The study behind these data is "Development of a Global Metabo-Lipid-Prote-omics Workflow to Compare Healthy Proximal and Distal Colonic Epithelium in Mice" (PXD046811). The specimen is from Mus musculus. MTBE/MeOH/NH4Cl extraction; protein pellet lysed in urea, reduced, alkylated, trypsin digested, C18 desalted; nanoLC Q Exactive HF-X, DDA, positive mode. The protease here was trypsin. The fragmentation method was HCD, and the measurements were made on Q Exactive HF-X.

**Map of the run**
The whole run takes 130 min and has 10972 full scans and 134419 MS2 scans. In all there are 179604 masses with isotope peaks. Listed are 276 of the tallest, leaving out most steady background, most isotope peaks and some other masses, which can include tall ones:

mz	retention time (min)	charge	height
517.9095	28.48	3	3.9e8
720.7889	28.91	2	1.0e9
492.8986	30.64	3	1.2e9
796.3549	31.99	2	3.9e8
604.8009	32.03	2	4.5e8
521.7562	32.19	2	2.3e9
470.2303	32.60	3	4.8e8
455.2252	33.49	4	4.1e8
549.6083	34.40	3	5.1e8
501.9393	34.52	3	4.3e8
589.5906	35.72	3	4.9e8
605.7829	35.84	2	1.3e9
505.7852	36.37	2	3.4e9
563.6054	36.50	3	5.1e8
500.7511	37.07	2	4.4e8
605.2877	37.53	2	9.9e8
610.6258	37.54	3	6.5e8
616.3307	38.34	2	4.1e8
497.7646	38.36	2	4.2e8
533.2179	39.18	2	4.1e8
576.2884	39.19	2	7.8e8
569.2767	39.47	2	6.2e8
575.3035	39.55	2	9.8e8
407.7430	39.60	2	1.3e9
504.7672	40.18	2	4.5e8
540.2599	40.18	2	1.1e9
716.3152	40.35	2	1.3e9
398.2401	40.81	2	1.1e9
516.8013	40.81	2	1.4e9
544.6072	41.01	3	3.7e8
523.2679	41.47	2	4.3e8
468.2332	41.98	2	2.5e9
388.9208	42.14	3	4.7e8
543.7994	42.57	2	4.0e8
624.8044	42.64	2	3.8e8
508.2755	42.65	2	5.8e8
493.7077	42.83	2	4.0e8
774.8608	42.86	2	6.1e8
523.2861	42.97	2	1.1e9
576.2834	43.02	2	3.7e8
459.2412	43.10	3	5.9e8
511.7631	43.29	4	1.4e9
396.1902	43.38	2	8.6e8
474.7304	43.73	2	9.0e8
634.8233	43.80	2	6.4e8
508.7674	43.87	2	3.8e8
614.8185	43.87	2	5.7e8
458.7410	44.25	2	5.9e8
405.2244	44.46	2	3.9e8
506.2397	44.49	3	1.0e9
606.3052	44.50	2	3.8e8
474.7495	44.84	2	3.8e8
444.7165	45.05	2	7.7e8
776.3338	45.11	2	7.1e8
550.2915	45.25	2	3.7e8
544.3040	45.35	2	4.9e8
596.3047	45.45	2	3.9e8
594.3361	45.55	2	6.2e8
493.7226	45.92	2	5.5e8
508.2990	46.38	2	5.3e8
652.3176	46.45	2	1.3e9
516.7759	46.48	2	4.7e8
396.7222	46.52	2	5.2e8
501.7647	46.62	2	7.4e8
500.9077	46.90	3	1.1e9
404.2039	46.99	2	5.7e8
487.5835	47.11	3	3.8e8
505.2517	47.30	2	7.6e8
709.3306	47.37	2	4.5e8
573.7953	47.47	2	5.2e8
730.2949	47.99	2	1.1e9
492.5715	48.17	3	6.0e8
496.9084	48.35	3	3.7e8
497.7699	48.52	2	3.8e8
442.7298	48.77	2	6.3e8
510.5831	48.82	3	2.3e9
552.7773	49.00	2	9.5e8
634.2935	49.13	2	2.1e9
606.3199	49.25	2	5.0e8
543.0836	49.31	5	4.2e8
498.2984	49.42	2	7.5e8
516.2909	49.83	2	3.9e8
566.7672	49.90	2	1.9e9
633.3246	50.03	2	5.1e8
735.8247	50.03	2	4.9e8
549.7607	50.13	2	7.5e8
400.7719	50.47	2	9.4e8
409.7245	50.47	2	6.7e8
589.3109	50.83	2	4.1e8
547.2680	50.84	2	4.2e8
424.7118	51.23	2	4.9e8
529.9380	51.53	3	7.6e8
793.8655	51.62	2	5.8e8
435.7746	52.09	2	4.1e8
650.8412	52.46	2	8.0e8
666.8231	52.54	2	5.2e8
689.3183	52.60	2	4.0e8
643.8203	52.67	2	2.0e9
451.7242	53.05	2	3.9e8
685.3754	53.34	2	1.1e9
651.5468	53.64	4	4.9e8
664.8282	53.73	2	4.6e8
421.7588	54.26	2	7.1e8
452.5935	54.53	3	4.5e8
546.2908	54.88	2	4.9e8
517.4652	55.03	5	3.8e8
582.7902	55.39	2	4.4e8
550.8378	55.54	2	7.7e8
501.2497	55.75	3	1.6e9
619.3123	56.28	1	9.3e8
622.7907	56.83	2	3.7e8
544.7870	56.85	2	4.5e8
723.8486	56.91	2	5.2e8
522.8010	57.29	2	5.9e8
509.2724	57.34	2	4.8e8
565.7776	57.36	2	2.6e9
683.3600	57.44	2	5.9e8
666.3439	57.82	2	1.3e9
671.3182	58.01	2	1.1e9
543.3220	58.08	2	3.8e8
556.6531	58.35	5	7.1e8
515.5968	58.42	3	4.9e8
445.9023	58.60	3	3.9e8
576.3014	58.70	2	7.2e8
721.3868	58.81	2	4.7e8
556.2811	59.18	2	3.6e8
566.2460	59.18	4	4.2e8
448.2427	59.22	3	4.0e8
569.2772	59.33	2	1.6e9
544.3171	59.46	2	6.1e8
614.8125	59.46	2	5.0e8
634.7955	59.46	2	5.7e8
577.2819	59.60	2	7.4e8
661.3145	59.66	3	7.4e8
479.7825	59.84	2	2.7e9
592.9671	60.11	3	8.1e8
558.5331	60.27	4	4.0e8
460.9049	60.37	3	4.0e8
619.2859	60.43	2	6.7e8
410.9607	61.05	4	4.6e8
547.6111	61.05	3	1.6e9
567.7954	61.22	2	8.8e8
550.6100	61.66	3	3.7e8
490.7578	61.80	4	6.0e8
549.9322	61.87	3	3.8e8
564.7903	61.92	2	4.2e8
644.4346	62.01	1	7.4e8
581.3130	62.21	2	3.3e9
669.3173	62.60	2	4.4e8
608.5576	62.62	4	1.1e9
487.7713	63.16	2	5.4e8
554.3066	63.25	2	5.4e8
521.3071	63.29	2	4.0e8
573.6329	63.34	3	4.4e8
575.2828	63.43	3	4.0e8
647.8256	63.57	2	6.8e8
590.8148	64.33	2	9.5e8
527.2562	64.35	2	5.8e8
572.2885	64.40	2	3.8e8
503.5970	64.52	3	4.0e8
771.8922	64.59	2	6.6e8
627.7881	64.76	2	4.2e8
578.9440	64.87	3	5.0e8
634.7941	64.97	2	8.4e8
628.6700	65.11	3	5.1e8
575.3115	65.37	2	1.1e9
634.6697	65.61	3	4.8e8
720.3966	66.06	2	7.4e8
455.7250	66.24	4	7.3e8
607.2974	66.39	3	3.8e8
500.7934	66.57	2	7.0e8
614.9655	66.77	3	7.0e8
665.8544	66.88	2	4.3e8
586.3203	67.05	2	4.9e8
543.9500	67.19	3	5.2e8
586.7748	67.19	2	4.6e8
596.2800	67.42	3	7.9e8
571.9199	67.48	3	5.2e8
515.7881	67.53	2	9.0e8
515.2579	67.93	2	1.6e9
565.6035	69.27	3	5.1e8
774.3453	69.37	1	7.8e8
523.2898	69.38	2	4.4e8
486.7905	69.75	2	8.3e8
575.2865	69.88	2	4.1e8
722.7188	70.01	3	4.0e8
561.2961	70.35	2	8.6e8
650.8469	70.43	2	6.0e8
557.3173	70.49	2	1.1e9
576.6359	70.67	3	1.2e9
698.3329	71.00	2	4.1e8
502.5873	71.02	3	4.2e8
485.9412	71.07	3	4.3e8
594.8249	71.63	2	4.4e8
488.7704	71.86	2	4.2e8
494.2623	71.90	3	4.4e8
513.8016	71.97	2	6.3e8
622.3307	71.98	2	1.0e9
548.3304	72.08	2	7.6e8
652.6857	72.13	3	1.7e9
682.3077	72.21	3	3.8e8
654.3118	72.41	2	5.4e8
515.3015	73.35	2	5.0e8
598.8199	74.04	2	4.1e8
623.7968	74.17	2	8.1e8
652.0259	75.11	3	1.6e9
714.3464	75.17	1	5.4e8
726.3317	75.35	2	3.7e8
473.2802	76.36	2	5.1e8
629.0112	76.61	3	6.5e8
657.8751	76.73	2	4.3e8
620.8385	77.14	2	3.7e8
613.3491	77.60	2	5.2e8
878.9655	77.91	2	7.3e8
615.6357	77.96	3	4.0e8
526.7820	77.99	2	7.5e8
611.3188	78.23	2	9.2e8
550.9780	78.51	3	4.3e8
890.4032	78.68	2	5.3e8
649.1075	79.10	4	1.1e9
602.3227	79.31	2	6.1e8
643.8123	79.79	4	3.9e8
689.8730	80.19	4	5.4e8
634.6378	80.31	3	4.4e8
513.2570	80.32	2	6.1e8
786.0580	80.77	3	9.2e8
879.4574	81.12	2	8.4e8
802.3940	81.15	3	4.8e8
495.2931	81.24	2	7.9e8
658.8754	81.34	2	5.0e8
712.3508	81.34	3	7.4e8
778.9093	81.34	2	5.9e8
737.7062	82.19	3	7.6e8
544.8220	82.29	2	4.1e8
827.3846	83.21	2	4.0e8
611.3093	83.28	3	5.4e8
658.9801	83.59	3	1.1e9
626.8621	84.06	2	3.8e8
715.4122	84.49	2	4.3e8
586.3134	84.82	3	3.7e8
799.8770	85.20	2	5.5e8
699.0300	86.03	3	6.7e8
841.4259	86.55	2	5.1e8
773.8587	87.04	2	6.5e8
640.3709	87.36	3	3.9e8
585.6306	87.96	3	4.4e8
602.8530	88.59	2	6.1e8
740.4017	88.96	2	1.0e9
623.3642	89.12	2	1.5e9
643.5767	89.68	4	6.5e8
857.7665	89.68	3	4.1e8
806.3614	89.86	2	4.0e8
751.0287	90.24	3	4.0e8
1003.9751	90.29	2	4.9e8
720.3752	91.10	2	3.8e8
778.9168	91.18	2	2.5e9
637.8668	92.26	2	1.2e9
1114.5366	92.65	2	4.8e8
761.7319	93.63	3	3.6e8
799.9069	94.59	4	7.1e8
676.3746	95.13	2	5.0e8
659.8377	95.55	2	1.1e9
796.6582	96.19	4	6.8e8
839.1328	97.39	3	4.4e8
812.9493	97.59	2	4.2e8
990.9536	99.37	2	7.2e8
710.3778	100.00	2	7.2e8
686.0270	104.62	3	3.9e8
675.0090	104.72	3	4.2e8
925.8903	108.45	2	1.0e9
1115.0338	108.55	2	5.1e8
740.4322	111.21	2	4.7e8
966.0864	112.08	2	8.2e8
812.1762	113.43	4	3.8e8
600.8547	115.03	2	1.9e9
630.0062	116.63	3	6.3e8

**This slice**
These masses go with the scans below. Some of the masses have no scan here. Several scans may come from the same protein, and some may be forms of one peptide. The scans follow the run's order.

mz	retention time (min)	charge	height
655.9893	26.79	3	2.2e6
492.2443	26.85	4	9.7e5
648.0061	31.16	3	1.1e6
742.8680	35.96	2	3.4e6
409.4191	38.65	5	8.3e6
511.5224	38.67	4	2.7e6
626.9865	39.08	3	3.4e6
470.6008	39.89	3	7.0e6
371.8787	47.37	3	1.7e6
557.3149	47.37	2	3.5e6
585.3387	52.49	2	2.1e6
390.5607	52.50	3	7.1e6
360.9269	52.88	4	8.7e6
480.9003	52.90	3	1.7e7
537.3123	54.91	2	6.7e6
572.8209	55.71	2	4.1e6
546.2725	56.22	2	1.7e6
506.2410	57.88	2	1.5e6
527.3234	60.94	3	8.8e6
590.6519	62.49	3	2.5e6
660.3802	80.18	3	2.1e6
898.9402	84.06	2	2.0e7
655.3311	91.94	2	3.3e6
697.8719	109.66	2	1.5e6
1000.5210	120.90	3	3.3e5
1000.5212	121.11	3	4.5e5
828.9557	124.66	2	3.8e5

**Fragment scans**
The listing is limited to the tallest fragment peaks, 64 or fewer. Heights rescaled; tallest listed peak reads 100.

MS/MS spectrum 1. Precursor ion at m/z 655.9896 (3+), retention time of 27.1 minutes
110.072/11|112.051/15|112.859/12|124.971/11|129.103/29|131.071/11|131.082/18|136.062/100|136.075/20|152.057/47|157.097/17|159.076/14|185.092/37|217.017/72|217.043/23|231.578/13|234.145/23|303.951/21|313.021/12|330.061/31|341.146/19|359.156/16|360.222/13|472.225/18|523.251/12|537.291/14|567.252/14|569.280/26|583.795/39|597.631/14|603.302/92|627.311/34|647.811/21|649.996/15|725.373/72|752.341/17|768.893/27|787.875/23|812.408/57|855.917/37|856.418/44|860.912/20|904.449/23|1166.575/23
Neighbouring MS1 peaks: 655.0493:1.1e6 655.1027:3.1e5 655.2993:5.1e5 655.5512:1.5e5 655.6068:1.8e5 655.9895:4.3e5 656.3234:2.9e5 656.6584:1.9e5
Assignment: GTPSSSPVSPQESPKHESK
Estimated confidence: 90%
Source protein: Sorbin and SH3 domain-containing protein 1 (Sorbs1, Q62417)
Peak labels: 603.30 y17(3+), 725.37 y13(2+), 812.41 y15(2+), 856.42 y16(2+)+i, 583.80 y10(2+), 855.92 y16(2+), 627.31 y11(2+), 129.10 y1-H2O, 768.89 y14(2+), 234.15 y2, 1166.58 y10, 904.45 y17(2+), 131.08 a2, 359.16 internal PSSS, 650.00 precursor-H2O(3+), 159.08 b2, 110.07 imm. H

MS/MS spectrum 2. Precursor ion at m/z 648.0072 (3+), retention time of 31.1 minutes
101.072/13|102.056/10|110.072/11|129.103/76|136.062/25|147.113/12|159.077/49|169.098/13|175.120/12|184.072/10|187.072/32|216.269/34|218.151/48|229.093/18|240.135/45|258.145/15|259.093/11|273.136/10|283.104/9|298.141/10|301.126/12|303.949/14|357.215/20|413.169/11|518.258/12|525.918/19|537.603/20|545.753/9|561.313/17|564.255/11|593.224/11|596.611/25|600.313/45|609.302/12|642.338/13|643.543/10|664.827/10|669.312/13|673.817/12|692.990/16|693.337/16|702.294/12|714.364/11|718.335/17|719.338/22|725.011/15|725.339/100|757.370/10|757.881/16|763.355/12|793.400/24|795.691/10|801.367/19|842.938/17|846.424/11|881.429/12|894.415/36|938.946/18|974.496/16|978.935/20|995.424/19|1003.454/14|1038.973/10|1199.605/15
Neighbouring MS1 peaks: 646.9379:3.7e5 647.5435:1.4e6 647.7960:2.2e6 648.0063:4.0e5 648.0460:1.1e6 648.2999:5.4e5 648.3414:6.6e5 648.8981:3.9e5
Assignment: EKVASVEPQGQEVSGNKR
Estimated confidence: 99%
Source protein: Myomegalin (Pde4dip, Q80YT7)
Peak labels: 600.31 y11(2+), 240.14 b2-H2O, 793.40 y15(2+), 357.22 b3, 561.31 y5, 842.94 y16(2+), 974.50 y9, 757.88 y14(2+), 1199.61 y11, 258.15 b2, 642.34 precursor-NH3(3+), 101.07 imm. Q, 175.12 y1, 714.36 y13(2+), 102.06 a1, 664.83 y12(2+)

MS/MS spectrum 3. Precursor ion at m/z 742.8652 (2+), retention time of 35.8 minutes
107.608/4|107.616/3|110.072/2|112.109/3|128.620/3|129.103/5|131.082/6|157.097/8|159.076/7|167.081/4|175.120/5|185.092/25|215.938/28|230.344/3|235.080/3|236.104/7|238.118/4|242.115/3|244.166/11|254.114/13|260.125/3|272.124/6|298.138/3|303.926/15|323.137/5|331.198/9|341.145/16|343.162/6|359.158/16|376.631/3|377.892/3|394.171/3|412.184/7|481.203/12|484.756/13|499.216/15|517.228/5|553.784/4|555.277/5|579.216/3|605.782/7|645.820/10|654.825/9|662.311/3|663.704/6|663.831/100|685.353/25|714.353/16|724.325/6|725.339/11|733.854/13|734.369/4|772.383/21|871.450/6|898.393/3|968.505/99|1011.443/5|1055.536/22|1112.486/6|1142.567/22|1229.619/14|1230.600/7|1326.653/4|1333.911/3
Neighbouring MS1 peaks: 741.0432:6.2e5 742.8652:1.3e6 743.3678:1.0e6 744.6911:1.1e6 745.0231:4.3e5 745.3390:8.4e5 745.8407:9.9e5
Relative to scan 1, this peptide measures about 481.23 Da lighter. Recurring here: scan 1's b2. Shifted by that mass, divided by the ion's charge: that scan's y10 to 685.35 (y6 here), y13(2+) to 484.76 (y9(2+) here), y17(2+) to 663.83 (y13(2+) here).
Assignment: GTPSSSPVSPQESPK
Estimated confidence: 99%
Source protein: Sorbin and SH3 domain-containing protein 1 (Sorbs1, Q62417)
Peak labels: 663.83 y13(2+), 968.51 y9, 185.09 internal PS, 685.35 y6, 1142.57 y11, 1055.54 y10, 772.38 y7, 714.35 y14(2+), 359.16 internal PSSS, 499.22 b6-H2O, 484.76 y9(2+), 733.85 precursor-H2O(2+), 254.11 internal PSS-H2O, 244.17 y2, 654.83 y13-H2O(2+), 331.20 y3, 157.10 internal PS-CO, 412.18 b5-H2O, 159.08 b2, 343.16 b4, 272.12 internal PSS, 871.45 y8, 131.08 a2, 517.23 b6, 555.28 internal PSSSPV, 129.10 y1-H2O, 1326.65 y13, 167.08 internal PS-H2O, 238.12 b3-H2O

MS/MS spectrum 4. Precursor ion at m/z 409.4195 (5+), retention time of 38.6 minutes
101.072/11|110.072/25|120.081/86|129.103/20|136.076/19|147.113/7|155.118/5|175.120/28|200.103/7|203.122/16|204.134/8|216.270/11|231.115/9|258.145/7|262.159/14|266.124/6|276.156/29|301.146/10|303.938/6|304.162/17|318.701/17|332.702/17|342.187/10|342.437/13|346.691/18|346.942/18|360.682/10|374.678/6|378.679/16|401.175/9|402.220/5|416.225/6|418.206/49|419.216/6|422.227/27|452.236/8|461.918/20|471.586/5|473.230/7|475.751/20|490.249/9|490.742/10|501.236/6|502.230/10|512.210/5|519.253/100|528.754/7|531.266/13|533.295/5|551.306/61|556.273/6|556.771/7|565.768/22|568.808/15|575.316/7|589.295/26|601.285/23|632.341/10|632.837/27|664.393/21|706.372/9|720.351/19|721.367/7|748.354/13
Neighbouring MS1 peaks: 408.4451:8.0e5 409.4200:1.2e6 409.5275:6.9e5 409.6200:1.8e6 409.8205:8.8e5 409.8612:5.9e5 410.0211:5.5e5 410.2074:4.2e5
Assignment: RHTGVIPTHHQFITNER
Estimated confidence: 99%
Source protein: Sorbin and SH3 domain-containing protein 1 (Sorbs1, Q62417)
Peak labels: 519.25 y4, 120.08 imm. F, 551.31 b5, 418.21 y3, 276.16 b5(2+), 175.12 y1, 422.23 b11(3+), 632.84 b11(2+), 110.07 imm. H, 601.29 internal PTHHQ, 664.39 b6, 332.70 b6(2+), 304.16 y2, 568.81 b10(2+), 748.35 internal PTHHQF, 101.07 imm. Q, 502.23 y4-NH3, 632.34 y5, 401.18 y3-NH3, 706.37 b12(2+), 452.24 b4, 258.15 internal TGV, 473.23 internal PTHH, 266.12 internal HQ, 533.30 b5-H2O

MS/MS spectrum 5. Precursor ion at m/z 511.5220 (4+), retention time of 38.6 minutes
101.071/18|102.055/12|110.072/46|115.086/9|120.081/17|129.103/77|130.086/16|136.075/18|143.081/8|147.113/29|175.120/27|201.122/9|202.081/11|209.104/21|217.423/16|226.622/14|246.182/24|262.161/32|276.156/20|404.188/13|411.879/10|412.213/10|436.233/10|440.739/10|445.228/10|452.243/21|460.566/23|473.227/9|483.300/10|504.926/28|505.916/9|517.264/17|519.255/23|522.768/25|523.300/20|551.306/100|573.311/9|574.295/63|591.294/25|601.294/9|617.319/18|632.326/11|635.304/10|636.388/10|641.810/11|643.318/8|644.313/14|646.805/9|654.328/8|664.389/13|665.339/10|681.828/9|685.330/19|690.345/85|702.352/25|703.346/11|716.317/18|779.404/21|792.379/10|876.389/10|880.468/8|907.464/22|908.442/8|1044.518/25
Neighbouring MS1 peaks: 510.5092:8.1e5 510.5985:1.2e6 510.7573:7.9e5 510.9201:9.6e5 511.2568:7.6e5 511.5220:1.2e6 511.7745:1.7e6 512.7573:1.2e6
The same neutral mass as scan 4, at another charge and at about the same time. Shared peaks include scan 4's b4, b5, b5(2+), b6, y1 and y4.
Assignment: RHTGVIPTHHQFITNER
Estimated confidence: 99%
Source protein: Sorbin and SH3 domain-containing protein 1 (Sorbs1, Q62417)
Peak labels: 551.31 b5, 690.35 y11(2+), 110.07 imm. H, 175.12 y1, 522.77 y8(2+), 1044.52 y8, 591.29 y9(2+), 519.26 y4, 460.57 y11(3+), 907.46 y7, 452.24 b4, 779.40 y6, 276.16 b5(2+), 101.07 imm. Q, 120.08 imm. F, 226.62 b4(2+), 664.39 b6, 102.06 imm. E, 641.81 y10(2+), 445.23 y7-H2O(2+), 681.83 y11-NH3(2+), 473.23 internal PTHH

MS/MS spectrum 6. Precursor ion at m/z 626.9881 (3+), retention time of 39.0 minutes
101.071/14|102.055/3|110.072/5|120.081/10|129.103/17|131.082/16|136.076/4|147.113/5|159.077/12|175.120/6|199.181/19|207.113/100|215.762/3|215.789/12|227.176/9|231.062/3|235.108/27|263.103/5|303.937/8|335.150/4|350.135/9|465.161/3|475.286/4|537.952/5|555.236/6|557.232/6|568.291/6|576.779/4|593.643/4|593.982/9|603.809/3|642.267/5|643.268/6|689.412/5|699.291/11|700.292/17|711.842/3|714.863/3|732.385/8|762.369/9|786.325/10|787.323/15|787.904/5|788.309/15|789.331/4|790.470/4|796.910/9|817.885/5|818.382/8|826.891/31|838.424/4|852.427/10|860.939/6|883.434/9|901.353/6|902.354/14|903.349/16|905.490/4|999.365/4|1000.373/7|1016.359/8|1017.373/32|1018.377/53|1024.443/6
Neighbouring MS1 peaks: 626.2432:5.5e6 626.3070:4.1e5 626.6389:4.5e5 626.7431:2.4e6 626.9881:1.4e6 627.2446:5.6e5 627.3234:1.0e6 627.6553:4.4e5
Assignment: SAQESSQKQDTTIQSLK
Estimated confidence: 99%
Source protein: Myomegalin (Pde4dip, Q80YT7)
Peak labels: 700.29 b7-H2O, 129.10 y1-H2O, 131.08 a2, 101.07 imm. Q, 159.08 b2, 852.43 y15-NH3(2+), 796.91 y14(2+), 732.39 y13(2+), 860.94 y15(2+), 689.41 y6, 787.90 y14-H2O(2+), 147.11 y1, 475.29 y4, 905.49 y8, 790.47 y7, 102.06 imm. E
Another precursor seems to contribute: SFDDSGSGYC[Carbamidomethyl]R (2+), giving 175.12 y1, 235.11 b2, 335.15 y2, 350.14 b3, 465.16 b4, 555.24 y4, 642.27 y5, 699.29 y6, 786.33 y7

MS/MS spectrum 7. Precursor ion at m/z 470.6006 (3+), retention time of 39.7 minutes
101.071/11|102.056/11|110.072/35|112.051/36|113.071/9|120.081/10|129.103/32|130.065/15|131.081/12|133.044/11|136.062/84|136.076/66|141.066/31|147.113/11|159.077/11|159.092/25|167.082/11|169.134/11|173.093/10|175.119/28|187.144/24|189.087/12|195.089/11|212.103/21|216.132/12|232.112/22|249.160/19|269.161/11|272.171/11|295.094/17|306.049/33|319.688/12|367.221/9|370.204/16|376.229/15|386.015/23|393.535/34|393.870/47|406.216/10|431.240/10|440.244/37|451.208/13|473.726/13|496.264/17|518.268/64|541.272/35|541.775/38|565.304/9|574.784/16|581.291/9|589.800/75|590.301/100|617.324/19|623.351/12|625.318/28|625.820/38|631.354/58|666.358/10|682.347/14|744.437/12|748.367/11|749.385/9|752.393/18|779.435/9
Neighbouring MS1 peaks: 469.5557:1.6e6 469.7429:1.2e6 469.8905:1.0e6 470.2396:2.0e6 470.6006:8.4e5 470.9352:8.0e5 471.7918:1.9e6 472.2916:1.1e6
Assignment: HKEAVTILSQQR
Estimated confidence: 99%
Source protein: Golgi-associated PDZ and coiled-coil motif-containing protein (Gopc, Q8BH60)
Peak labels: 518.27 y4, 631.35 y5, 110.07 imm. H, 175.12 y1, 744.44 y6, 101.07 imm. Q, 102.06 imm. E, 431.24 y3, 666.36 b6, 779.44 b7

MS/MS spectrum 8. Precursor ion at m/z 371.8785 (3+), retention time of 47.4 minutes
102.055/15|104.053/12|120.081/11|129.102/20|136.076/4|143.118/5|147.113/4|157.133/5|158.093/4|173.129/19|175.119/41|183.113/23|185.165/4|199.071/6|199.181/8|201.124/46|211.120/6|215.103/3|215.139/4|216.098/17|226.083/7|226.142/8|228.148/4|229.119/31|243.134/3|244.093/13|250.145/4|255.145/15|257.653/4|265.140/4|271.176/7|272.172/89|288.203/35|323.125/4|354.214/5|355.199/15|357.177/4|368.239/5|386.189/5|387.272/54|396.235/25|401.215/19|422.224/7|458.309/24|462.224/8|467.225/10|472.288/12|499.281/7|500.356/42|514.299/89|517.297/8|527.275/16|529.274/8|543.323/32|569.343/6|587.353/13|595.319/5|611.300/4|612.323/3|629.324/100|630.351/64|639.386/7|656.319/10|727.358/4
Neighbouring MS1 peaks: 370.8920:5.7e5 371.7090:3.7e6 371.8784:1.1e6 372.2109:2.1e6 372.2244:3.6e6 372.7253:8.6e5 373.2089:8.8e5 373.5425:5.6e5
Assignment: ARPAMEAVIR
Estimated confidence: 99%
Source protein: Protein Niban 2 (Niban2, Q8R1F1)
Peak labels: 387.27 y3, 175.12 y1, 288.20 y2, 396.24 b4, 458.31 y4, 527.28 b5, 102.06 imm. E, 587.35 y5, 104.05 imm. M, 656.32 b6, 499.28 a5, 271.18 y2-NH3, 569.34 y5-H2O, 211.12 b2-NH3, 368.24 a4, 158.09 y1-NH3, 727.36 b7, 228.15 b2

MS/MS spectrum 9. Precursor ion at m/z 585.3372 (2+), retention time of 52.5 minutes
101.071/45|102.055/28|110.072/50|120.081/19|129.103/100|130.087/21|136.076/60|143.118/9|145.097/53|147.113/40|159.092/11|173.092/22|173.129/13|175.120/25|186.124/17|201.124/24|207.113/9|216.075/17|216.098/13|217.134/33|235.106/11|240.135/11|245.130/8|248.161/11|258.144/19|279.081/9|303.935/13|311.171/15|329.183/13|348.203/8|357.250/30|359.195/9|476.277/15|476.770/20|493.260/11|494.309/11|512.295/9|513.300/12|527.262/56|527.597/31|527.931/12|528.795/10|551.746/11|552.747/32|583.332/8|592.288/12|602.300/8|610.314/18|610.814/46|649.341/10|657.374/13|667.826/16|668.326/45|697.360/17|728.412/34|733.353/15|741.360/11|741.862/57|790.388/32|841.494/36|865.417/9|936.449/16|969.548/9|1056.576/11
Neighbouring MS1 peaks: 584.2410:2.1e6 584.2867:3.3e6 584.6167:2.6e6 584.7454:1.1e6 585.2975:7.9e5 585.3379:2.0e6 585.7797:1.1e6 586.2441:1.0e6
Assignment: LSQLAYHPLK
Estimated confidence: 99%
Source protein: Protein Niban 2 (Niban2, Q8R1F1)
Peak labels: 129.10 y1-H2O, 136.08 imm. Y, 110.07 imm. H, 101.07 imm. Q, 147.11 y1, 841.49 y7, 728.41 y6, 357.25 y3, 201.12 b2, 130.09 y1-NH3, 476.77 y8-NH3(2+), 311.17 b3-H2O, 657.37 y5, 173.13 a2, 329.18 b3, 513.30 b5, 1056.58 y9, 494.31 y4, 528.80 y9(2+), 969.55 y8, 348.20 internal HPL

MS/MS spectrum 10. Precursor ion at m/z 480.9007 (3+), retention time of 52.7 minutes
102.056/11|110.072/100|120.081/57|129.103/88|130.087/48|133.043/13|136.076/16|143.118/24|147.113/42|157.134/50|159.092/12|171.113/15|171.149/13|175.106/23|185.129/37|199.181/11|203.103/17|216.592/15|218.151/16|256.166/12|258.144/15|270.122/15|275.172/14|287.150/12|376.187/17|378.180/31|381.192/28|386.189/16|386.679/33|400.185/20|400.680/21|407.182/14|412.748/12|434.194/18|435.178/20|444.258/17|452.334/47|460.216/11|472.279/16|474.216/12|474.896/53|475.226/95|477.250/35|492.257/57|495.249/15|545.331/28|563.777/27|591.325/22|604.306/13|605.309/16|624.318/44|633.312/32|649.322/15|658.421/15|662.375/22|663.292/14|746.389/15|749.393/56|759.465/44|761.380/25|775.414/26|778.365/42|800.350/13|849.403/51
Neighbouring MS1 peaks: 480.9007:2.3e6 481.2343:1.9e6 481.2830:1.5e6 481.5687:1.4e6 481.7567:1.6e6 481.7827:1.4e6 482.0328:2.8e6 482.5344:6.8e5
Assignment: QWHVEHFVC[Carbamidomethyl]AK
Estimated confidence: 99%
Source protein: LIM and senescent cell antigen-like-containing domain protein 1 (Lims1, Q99JW4) (or a close relative)
Peak labels: 110.07 imm. H, 475.23 precursor-NH3(3+), 129.10 y1-H2O, 120.08 imm. F, 474.90 precursor-H2O(3+), 130.09 y1-NH3, 624.32 y5, 147.11 y1, 477.25 y4, 378.18 y3, 381.19 y6(2+), 563.78 y9(2+), 761.38 y6, 400.68 b6-NH3(2+), 400.19 b6-H2O(2+), 435.18 b3-NH3, 434.19 b3-H2O, 376.19 y9(3+), 218.15 y2, 495.25 y8(2+), 663.29 b5-NH3, 800.35 b6-NH3, 133.04 imm. C(cam), 287.15 a2, 474.22 b7-NH3(2+), 159.09 imm. W, 102.06 imm. E

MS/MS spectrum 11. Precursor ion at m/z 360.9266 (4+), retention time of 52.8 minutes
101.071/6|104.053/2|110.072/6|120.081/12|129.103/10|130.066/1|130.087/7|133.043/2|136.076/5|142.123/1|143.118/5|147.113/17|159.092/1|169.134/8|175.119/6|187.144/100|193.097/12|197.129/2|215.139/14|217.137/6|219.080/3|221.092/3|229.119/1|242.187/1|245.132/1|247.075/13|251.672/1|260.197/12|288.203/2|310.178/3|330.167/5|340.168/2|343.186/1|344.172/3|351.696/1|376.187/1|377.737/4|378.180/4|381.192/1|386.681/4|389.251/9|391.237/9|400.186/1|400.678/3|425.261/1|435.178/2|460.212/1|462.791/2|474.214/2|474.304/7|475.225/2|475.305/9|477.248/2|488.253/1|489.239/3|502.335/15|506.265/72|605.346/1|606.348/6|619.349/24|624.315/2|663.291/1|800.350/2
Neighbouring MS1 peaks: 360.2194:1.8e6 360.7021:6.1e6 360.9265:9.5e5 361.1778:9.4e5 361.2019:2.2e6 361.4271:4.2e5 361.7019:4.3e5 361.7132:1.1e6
Same neutral mass as scan 10, in a different charge state and at about the same time. The peaks in common include that scan's y1, y3, y4, y5, y6(2+) and y9(3+).
Assignment: QWHVEHFVC[Carbamidomethyl]AK
Estimated confidence: 99%
Source protein: LIM and senescent cell antigen-like-containing domain protein 1 (Lims1, Q99JW4) (or a close relative)
Peak labels: 147.11 y1, 120.08 imm. F, 129.10 y1-H2O, 130.09 y1-NH3, 110.07 imm. H, 101.07 a1, 378.18 y3, 400.68 b6-NH3(2+), 474.21 b7-NH3(2+), 800.35 b6-NH3, 477.25 y4, 133.04 imm. C(cam), 624.32 y5, 435.18 b3-NH3, 376.19 y9(3+), 400.19 b6-H2O(2+), 663.29 b5-NH3, 381.19 y6(2+), 159.09 imm. W

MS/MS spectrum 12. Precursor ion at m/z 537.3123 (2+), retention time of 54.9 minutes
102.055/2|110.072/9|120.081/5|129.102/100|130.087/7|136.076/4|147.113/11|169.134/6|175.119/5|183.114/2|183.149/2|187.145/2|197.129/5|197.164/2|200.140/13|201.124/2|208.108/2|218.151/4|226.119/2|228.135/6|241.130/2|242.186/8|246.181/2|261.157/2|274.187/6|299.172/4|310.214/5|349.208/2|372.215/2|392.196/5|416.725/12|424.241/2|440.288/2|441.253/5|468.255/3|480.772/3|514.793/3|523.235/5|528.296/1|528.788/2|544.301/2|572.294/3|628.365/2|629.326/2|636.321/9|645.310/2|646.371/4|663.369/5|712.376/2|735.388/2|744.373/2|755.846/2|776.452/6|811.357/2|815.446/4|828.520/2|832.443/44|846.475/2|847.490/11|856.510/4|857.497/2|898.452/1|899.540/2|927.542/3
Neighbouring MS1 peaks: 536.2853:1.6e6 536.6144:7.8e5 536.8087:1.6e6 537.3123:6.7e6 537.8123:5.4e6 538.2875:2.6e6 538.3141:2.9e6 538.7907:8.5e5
Assignment: IKPVLMMNK
Estimated confidence: 90%
Source protein: Elongation factor 2 (Eef2, P58252)
Peak labels: 129.10 y1-H2O, 832.44 y7, 416.73 y7(2+), 147.11 y1, 636.32 y5, 242.19 b2, 130.09 y1-NH3, 523.24 y4, 441.25 internal PVLM, 310.21 internal PVL, 392.20 y3, 480.77 y8(2+), 572.29 internal PVLMM, 735.39 y6, 261.16 y2

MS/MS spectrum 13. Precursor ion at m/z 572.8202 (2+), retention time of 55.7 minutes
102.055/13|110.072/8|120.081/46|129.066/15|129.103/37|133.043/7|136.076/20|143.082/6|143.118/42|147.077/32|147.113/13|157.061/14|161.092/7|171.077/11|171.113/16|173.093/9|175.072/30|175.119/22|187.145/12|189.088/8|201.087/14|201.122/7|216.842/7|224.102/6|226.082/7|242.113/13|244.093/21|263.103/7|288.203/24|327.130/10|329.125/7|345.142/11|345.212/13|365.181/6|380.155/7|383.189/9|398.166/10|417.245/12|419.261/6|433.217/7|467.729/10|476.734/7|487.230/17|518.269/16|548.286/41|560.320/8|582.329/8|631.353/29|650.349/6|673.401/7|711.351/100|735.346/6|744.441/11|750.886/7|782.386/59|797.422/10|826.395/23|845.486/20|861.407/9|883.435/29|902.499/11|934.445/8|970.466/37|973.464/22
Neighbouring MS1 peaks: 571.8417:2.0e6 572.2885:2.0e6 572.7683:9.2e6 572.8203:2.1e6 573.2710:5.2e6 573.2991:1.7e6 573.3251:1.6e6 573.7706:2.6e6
Against scan 7, the neutral mass is about 265.15 Da lighter. The peaks in common include that scan's y1, y4, y5 and y6.
Assignment: EAVTILSQQR
Estimated confidence: 90%
Source protein: Golgi-associated PDZ and coiled-coil motif-containing protein (Gopc, Q8BH60)
Peak labels: 631.35 y5, 175.12 y1, 845.49 y7, 518.27 y4, 201.09 b2, 102.06 a1, 744.44 y6, 173.09 a2, 383.19 b4-H2O
Another precursor seems to contribute: GLFDEYGSKK (2+), giving 147.11 y1, 171.11 b2, 419.26 y4, 582.33 y5, 826.40 y7, 973.46 y8

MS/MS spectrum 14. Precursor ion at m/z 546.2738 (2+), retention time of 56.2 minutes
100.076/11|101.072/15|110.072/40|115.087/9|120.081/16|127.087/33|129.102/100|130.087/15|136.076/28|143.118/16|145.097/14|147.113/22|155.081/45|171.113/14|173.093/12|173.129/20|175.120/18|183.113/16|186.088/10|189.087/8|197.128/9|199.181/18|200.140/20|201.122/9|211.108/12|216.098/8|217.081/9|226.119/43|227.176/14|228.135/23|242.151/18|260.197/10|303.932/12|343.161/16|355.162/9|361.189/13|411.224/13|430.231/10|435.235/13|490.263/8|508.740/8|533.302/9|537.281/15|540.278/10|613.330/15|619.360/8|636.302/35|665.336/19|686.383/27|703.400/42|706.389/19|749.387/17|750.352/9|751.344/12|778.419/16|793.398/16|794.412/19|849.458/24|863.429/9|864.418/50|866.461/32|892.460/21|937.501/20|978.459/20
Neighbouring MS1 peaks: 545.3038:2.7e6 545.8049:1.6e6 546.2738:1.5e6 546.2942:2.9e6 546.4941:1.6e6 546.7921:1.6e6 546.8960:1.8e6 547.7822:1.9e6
Assignment: LNDLSC[Carbamidomethyl]ELK
Estimated confidence: 99%
Source protein: Myomegalin (Pde4dip, Q80YT7)
Peak labels: 129.10 y1-H2O, 864.42 y7, 636.30 y5, 228.14 b2, 147.11 y1, 978.46 y8, 200.14 a2, 749.39 y6, 343.16 b3, 130.09 y1-NH3, 211.11 b2-NH3, 260.20 y2
Another precursor seems to contribute: GPAYGLSAEVK (2+), giving 155.08 b2, 226.12 b3, 703.40 y7, 866.46 y8, 937.50 y9

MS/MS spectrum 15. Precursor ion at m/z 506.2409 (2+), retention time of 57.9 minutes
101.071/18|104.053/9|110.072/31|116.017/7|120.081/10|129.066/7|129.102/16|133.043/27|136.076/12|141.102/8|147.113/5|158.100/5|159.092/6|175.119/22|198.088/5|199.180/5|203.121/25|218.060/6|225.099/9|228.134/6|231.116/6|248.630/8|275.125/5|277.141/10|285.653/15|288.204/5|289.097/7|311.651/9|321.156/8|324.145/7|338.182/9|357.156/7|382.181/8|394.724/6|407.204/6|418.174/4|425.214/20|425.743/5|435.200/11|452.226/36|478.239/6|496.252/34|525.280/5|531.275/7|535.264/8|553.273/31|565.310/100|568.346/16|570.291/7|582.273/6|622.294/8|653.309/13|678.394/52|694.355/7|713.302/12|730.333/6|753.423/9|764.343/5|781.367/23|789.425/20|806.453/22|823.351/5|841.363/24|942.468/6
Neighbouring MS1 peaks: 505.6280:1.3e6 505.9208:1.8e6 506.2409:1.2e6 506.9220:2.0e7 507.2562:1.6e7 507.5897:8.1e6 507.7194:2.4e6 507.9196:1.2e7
Assignment: MVQAFMER
Estimated confidence: 99%
Source protein: Myomegalin (Pde4dip, Q80YT7)
Peak labels: 203.12 a2, 781.37 y6, 175.12 y1, 101.07 imm. Q, 653.31 y5, 435.20 y3, 120.08 imm. F, 104.05 imm. M, 382.18 y6-H2O(2+), 582.27 y4, 231.12 b2, 764.34 y6-NH3, 418.17 y3-NH3
Another precursor seems to contribute: HSSLAGC[Carbamidomethyl]QIINYR (3+), giving 225.10 b2, 338.18 y2, 425.21 b4, 452.23 y3, 496.25 b5, 553.27 b6, 565.31 y4, 678.39 y5, 713.30 b7, 806.45 y6, 841.36 b8

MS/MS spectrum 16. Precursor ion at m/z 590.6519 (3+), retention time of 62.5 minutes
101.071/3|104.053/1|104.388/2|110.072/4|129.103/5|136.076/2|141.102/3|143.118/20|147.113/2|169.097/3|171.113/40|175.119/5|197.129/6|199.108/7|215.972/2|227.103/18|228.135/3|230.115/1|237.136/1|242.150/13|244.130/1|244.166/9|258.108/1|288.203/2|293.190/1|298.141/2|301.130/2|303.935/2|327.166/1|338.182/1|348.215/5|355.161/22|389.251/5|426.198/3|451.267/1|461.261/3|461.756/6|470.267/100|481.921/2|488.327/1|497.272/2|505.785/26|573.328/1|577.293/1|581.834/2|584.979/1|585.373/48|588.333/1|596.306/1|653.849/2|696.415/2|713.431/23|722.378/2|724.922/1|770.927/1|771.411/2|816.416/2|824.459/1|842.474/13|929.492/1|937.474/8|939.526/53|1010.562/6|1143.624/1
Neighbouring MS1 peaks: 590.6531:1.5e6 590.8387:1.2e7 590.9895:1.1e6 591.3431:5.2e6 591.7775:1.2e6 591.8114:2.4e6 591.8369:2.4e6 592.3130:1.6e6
Assignment: GAVVHYTILNNHIYR
Estimated confidence: 90%
Source protein: Protein O-glucosyltransferase 3 (Poglut3, G5E897)
Peak labels: 175.12 y1, 110.07 imm. H, 228.14 b3, 101.07 a2, 722.38 y11(2+), 816.42 y6, 653.85 y10(2+), 136.08 imm. Y, 584.98 precursor-NH3(3+), 451.27 y3, 929.49 y7, 338.18 y2, 1143.62 y9
Another precursor seems to contribute: GLAPEQPVTLR (2+), giving 171.11 b2, 242.15 b3, 288.20 y2, 389.25 y3, 585.37 y5, 596.31 b6, 713.43 y6, 842.47 y7, 939.53 y8, 1010.56 y9

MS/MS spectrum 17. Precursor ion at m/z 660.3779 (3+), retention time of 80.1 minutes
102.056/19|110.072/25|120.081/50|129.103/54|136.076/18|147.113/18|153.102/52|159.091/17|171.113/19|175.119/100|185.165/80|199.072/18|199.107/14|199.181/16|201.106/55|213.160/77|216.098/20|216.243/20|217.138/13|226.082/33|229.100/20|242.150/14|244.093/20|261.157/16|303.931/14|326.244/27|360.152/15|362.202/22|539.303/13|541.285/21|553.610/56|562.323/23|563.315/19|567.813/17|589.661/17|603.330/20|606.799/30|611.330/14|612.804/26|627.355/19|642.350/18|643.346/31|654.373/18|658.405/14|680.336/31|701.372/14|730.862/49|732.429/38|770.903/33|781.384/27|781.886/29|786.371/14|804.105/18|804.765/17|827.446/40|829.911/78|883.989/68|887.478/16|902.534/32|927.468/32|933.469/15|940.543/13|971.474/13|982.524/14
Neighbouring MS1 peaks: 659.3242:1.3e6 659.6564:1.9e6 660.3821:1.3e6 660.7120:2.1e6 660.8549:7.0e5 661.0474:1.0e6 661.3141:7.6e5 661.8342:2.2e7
Assignment: VLLLKEDHEGLGISITGGK
Estimated confidence: 99%
Source protein: Golgi-associated PDZ and coiled-coil motif-containing protein (Gopc, Q8BH60)
Peak labels: 185.17 a2, 213.16 b2, 883.99 y17(2+), 129.10 y1-H2O, 827.45 y16(2+), 732.43 y8, 770.90 y15(2+), 902.53 y10, 326.24 b3, 110.07 imm. H, 562.32 y6, 362.20 y4, 216.10 internal TGG, 102.06 imm. E, 627.36 y18(3+), 654.37 precursor-H2O(3+), 147.11 y1, 589.66 y17(3+), 567.81 b10(2+), 261.16 y3, 539.30 b9(2+)

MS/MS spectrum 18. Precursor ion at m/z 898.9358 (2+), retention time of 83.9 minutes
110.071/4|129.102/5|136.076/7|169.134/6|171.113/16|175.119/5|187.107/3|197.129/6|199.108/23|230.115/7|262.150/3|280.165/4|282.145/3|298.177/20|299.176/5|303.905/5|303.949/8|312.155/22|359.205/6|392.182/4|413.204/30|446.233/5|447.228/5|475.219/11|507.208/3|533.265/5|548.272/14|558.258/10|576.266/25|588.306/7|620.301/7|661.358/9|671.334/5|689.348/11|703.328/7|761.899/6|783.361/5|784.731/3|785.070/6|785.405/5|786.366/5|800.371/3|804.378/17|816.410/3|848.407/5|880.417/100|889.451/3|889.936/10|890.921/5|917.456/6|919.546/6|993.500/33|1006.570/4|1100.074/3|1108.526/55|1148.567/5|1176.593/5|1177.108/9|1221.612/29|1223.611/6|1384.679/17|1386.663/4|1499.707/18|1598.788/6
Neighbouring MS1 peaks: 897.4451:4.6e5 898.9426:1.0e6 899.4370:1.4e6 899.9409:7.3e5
Assignment: TPVDYIDLPYSSSPSR
Estimated confidence: 99%
Source protein: Sorbin and SH3 domain-containing protein 1 (Sorbs1, Q62417)
Peak labels: 880.42 y8, 1108.53 y10, 993.50 y9, 413.20 b4, 1221.61 y11, 576.27 b5, 199.11 b2, 312.16 internal PVD, 298.18 b3, 1499.71 y13, 804.38 b7, 1384.68 y12, 171.11 a2, 548.27 a5, 475.22 internal PVDY, 689.35 b6, 889.94 precursor-H2O(2+), 558.26 b5-H2O, 661.36 a6, 136.08 imm. Y, 703.33 internal PVDYID, 620.30 y6, 588.31 internal PVDYI, 359.21 y3, 1598.79 y14, 197.13 internal PV, 169.13 internal PV-CO, 917.46 b8, 446.23 y4, 175.12 y1, 783.36 y7, 786.37 b7-H2O, 848.41 y15(2+), 671.33 b6-H2O, 533.27 y5, 392.18 internal DYI, 280.17 b3-H2O, 507.21 internal DYID, 262.15 y2

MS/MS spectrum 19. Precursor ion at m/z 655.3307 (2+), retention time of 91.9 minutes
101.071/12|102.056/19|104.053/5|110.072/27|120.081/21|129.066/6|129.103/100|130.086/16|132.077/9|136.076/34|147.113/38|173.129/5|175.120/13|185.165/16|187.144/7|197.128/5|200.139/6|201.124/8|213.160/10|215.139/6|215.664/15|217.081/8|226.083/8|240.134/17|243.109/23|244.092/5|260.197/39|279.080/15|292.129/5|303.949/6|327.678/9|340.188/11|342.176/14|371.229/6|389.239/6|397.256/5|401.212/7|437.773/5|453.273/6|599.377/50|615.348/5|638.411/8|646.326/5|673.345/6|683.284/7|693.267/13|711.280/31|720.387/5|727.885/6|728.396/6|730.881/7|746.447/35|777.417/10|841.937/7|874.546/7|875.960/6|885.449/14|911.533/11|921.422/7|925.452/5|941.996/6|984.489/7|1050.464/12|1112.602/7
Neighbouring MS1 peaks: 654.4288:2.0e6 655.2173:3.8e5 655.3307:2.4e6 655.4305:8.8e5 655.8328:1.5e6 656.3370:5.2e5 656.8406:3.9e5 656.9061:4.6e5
Assignment: C[Pyro-carbamidomethyl]YEKFPLELK
Estimated confidence: 70%
Source protein: LIM and senescent cell antigen-like-containing domain protein 1 (Lims1, Q99JW4), if the peptide is right
Peak labels: 129.10 y1-H2O, 599.38 y5, 260.20 y2, 147.11 y1, 746.45 y6, 136.08 imm. Y, 711.28 b5, 120.08 imm. F, 102.06 imm. E, 130.09 y1-NH3, 279.08 a2, 693.27 b5-H2O, 1050.46 b8, 340.19 internal PLE, 683.28 a5, 921.42 b7, 874.55 y7, 453.27 internal PLEL, 389.24 y3, 371.23 y3-H2O, 437.77 y7(2+), 646.33 precursor-H2O(2+)

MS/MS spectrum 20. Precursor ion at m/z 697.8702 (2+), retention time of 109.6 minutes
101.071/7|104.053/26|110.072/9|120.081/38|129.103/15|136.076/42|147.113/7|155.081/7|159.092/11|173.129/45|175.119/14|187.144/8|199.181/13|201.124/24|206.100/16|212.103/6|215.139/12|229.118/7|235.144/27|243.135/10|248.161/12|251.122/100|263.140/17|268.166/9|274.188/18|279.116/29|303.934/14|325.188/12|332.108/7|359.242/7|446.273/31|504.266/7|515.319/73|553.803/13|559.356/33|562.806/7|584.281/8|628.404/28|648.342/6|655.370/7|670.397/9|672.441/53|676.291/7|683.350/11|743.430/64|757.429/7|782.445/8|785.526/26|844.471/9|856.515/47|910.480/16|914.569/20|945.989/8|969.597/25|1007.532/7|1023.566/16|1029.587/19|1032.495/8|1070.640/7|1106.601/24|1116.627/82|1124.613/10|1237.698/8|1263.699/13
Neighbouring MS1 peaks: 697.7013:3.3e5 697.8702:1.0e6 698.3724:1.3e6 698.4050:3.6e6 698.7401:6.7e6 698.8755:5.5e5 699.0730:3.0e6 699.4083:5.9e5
Assignment: MFSDEILLSLAR
Estimated confidence: 99%
Source protein: Protein O-glucosyltransferase 3 (Poglut3, G5E897)
Peak labels: 251.12 a2, 1116.63 y10, 672.44 y6, 120.08 imm. F, 559.36 y5, 446.27 y4, 279.12 b2, 785.53 y7, 104.05 imm. M, 914.57 y8, 1029.59 y9, 175.12 y1, 1263.70 y11, 332.11 internal SDE, 359.24 y3

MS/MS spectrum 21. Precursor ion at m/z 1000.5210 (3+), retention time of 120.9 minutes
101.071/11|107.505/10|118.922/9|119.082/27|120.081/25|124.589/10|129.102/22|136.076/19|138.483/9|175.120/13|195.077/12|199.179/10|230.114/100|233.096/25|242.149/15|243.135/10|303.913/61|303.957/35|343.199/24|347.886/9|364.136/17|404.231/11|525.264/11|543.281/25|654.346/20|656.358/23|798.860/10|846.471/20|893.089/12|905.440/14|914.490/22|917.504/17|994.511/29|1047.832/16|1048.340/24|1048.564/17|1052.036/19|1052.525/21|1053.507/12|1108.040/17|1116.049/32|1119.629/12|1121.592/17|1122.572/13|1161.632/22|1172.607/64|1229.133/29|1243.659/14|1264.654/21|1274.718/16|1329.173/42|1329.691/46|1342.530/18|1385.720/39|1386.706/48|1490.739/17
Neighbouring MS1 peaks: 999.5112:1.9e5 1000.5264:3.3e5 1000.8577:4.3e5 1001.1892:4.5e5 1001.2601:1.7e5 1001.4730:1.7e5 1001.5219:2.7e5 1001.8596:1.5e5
Assignment: TQLEAILQDC[Carbamidomethyl]PGNREPFISELLSQLK
Estimated confidence: 90%
Source protein: Protein phosphatase 1 regulatory subunit 14D (Ppp1r14d, Q7TT52)
Peak labels: 230.11 b2, 1172.61 y20(2+), 1329.17 y23(2+), 1385.72 y24(2+), 1116.05 y19(2+), 994.51 y17(2+), 1229.13 y21(2+), 120.08 imm. F, 543.28 b5, 343.20 b3, 656.36 b6, 129.10 y1-H2O, 914.49 y16(2+), 1264.65 y22(2+), 1052.04 y18(2+), 1274.72 y11, 242.15 internal QL, 101.07 imm. Q, 525.26 b5-H2O

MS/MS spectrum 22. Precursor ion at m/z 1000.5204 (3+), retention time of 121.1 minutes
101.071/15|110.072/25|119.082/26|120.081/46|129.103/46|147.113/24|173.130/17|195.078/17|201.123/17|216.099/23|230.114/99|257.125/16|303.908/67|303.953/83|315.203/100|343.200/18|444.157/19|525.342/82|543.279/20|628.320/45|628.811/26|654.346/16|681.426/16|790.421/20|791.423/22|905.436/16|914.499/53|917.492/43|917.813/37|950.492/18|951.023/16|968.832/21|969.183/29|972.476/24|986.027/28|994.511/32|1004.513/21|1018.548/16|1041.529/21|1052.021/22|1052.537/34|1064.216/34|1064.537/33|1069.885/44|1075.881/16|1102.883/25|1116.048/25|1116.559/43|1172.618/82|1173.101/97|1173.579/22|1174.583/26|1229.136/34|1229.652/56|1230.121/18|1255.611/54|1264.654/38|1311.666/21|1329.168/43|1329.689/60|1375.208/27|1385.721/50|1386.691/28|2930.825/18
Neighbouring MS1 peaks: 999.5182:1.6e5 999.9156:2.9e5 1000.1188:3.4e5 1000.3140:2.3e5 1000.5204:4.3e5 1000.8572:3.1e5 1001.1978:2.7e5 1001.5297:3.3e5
Same precursor as scan 21 and at about the same time. Shared peaks include scan 21's y17(2+), y18(2+), y19(2+), y20(2+), y21(2+), y22(2+), y23(2+) and y24(2+).
Assignment: TQLEAILQDC[Carbamidomethyl]PGNREPFISELLSQLK
Estimated confidence: 90%
Source protein: Protein phosphatase 1 regulatory subunit 14D (Ppp1r14d, Q7TT52)
Peak labels: 315.20 a3, 230.11 b2, 1172.62 y20(2+), 914.50 y16(2+), 1385.72 y24(2+), 120.08 imm. F, 129.10 y1-H2O, 1116.56 y19(2+)+i, 1329.17 y23(2+), 1264.65 y22(2+), 1229.14 y21(2+), 994.51 y17(2+), 1116.05 y19(2+), 147.11 y1, 1052.02 y18(2+), 543.28 b5, 343.20 b3, 101.07 imm. Q

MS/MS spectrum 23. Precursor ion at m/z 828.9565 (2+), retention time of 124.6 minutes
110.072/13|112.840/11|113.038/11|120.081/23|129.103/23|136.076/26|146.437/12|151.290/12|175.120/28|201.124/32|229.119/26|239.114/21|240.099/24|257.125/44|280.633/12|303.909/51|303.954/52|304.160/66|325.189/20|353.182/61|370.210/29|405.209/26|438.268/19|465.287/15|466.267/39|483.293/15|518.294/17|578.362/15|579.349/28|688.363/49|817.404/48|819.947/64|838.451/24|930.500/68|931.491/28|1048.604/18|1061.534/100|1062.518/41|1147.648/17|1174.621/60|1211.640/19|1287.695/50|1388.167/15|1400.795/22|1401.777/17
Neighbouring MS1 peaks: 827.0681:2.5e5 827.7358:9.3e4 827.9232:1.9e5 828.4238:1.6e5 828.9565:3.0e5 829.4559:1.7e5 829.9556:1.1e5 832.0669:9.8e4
Assignment: QQLLLMLEGLVDER
Estimated confidence: 99%
Source protein: Myomegalin (Pde4dip, Q80YT7)
Peak labels: 1061.53 y9, 930.50 y8, 304.16 y2, 819.95 precursor-H2O(2+), 353.18 b3-NH3, 1174.62 y10, 1287.70 y11, 688.36 y6, 817.40 y7, 257.13 b2, 466.27 b4-NH3, 370.21 b3, 175.12 y1, 579.35 b5-NH3, 240.10 b2-NH3, 1400.80 y12, 239.11 b2-H2O, 465.29 b4-H2O, 578.36 b5-H2O, 483.29 b4

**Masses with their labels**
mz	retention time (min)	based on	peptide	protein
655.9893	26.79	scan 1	GTPSSSPVSPQESPKHESK	Sorbs1
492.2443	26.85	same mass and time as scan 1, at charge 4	GTPSSSPVSPQESPKHESK	Sorbs1
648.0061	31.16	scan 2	EKVASVEPQGQEVSGNKR	Pde4dip
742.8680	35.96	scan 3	GTPSSSPVSPQESPK	Sorbs1
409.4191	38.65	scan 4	RHTGVIPTHHQFITNER	Sorbs1
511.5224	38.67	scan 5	RHTGVIPTHHQFITNER	Sorbs1
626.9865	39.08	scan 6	SAQESSQKQDTTIQSLK	Pde4dip
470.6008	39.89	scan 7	HKEAVTILSQQR	Gopc
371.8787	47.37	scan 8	ARPAMEAVIR	Niban2
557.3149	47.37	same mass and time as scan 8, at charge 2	ARPAMEAVIR	Niban2
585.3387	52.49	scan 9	LSQLAYHPLK	Niban2
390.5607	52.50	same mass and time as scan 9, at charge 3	LSQLAYHPLK	Niban2
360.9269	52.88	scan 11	QWHVEHFVC[Carbamidomethyl]AK	Lims1 (or a close relative)
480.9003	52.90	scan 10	QWHVEHFVC[Carbamidomethyl]AK	Lims1 (or a close relative)
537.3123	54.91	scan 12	IKPVLMMNK	Eef2
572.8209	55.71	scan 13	EAVTILSQQR	Gopc
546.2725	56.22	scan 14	LNDLSC[Carbamidomethyl]ELK	Pde4dip
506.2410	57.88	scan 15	MVQAFMER	Pde4dip
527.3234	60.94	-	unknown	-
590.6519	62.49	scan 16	GAVVHYTILNNHIYR	Poglut3
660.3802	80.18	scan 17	VLLLKEDHEGLGISITGGK	Gopc
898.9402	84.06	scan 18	TPVDYIDLPYSSSPSR	Sorbs1
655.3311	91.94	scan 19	C[Pyro-carbamidomethyl]YEKFPLELK (uncertain)	Lims1, if the peptide is right
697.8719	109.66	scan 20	MFSDEILLSLAR	Poglut3
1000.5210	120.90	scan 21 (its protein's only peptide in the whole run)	TQLEAILQDC[Carbamidomethyl]PGNREPFISELLSQLK	Ppp1r14d (rests on one peptide)
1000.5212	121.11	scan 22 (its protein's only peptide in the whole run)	TQLEAILQDC[Carbamidomethyl]PGNREPFISELLSQLK	Ppp1r14d (rests on one peptide)
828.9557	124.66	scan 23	QQLLLMLEGLVDER	Pde4dip

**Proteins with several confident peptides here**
- Scans 1, 3, 4, 5 and 18: 4 peptides of Sorbin and SH3 domain-containing protein 1 (Sorbs1, Q62417). These scans cover residues 50-68, 1016-1032 and 1189-1204 of its 1290 residues.
- Scans 2, 6, 14, 15 and 23: 5 peptides of Myomegalin (Pde4dip, Q80YT7). These scans cover residues 262-287, 666-673 and 841-872 of its 2224 residues.
- Scans 7, 13 and 17: 3 peptides of Golgi-associated PDZ and coiled-coil motif-containing protein (Gopc, Q8BH60). These scans cover residues 290-308 and 350-361 of its 463 residues.
- Scans 8 and 9: 2 peptides of Protein Niban 2 (Niban2, Q8R1F1). These scans cover residues 297-306 and 392-401 of its 749 residues.
- Scans 16 and 20: 2 peptides of Protein O-glucosyltransferase 3 (Poglut3, G5E897). These scans cover residues 187-201 and 212-223 of its 503 residues.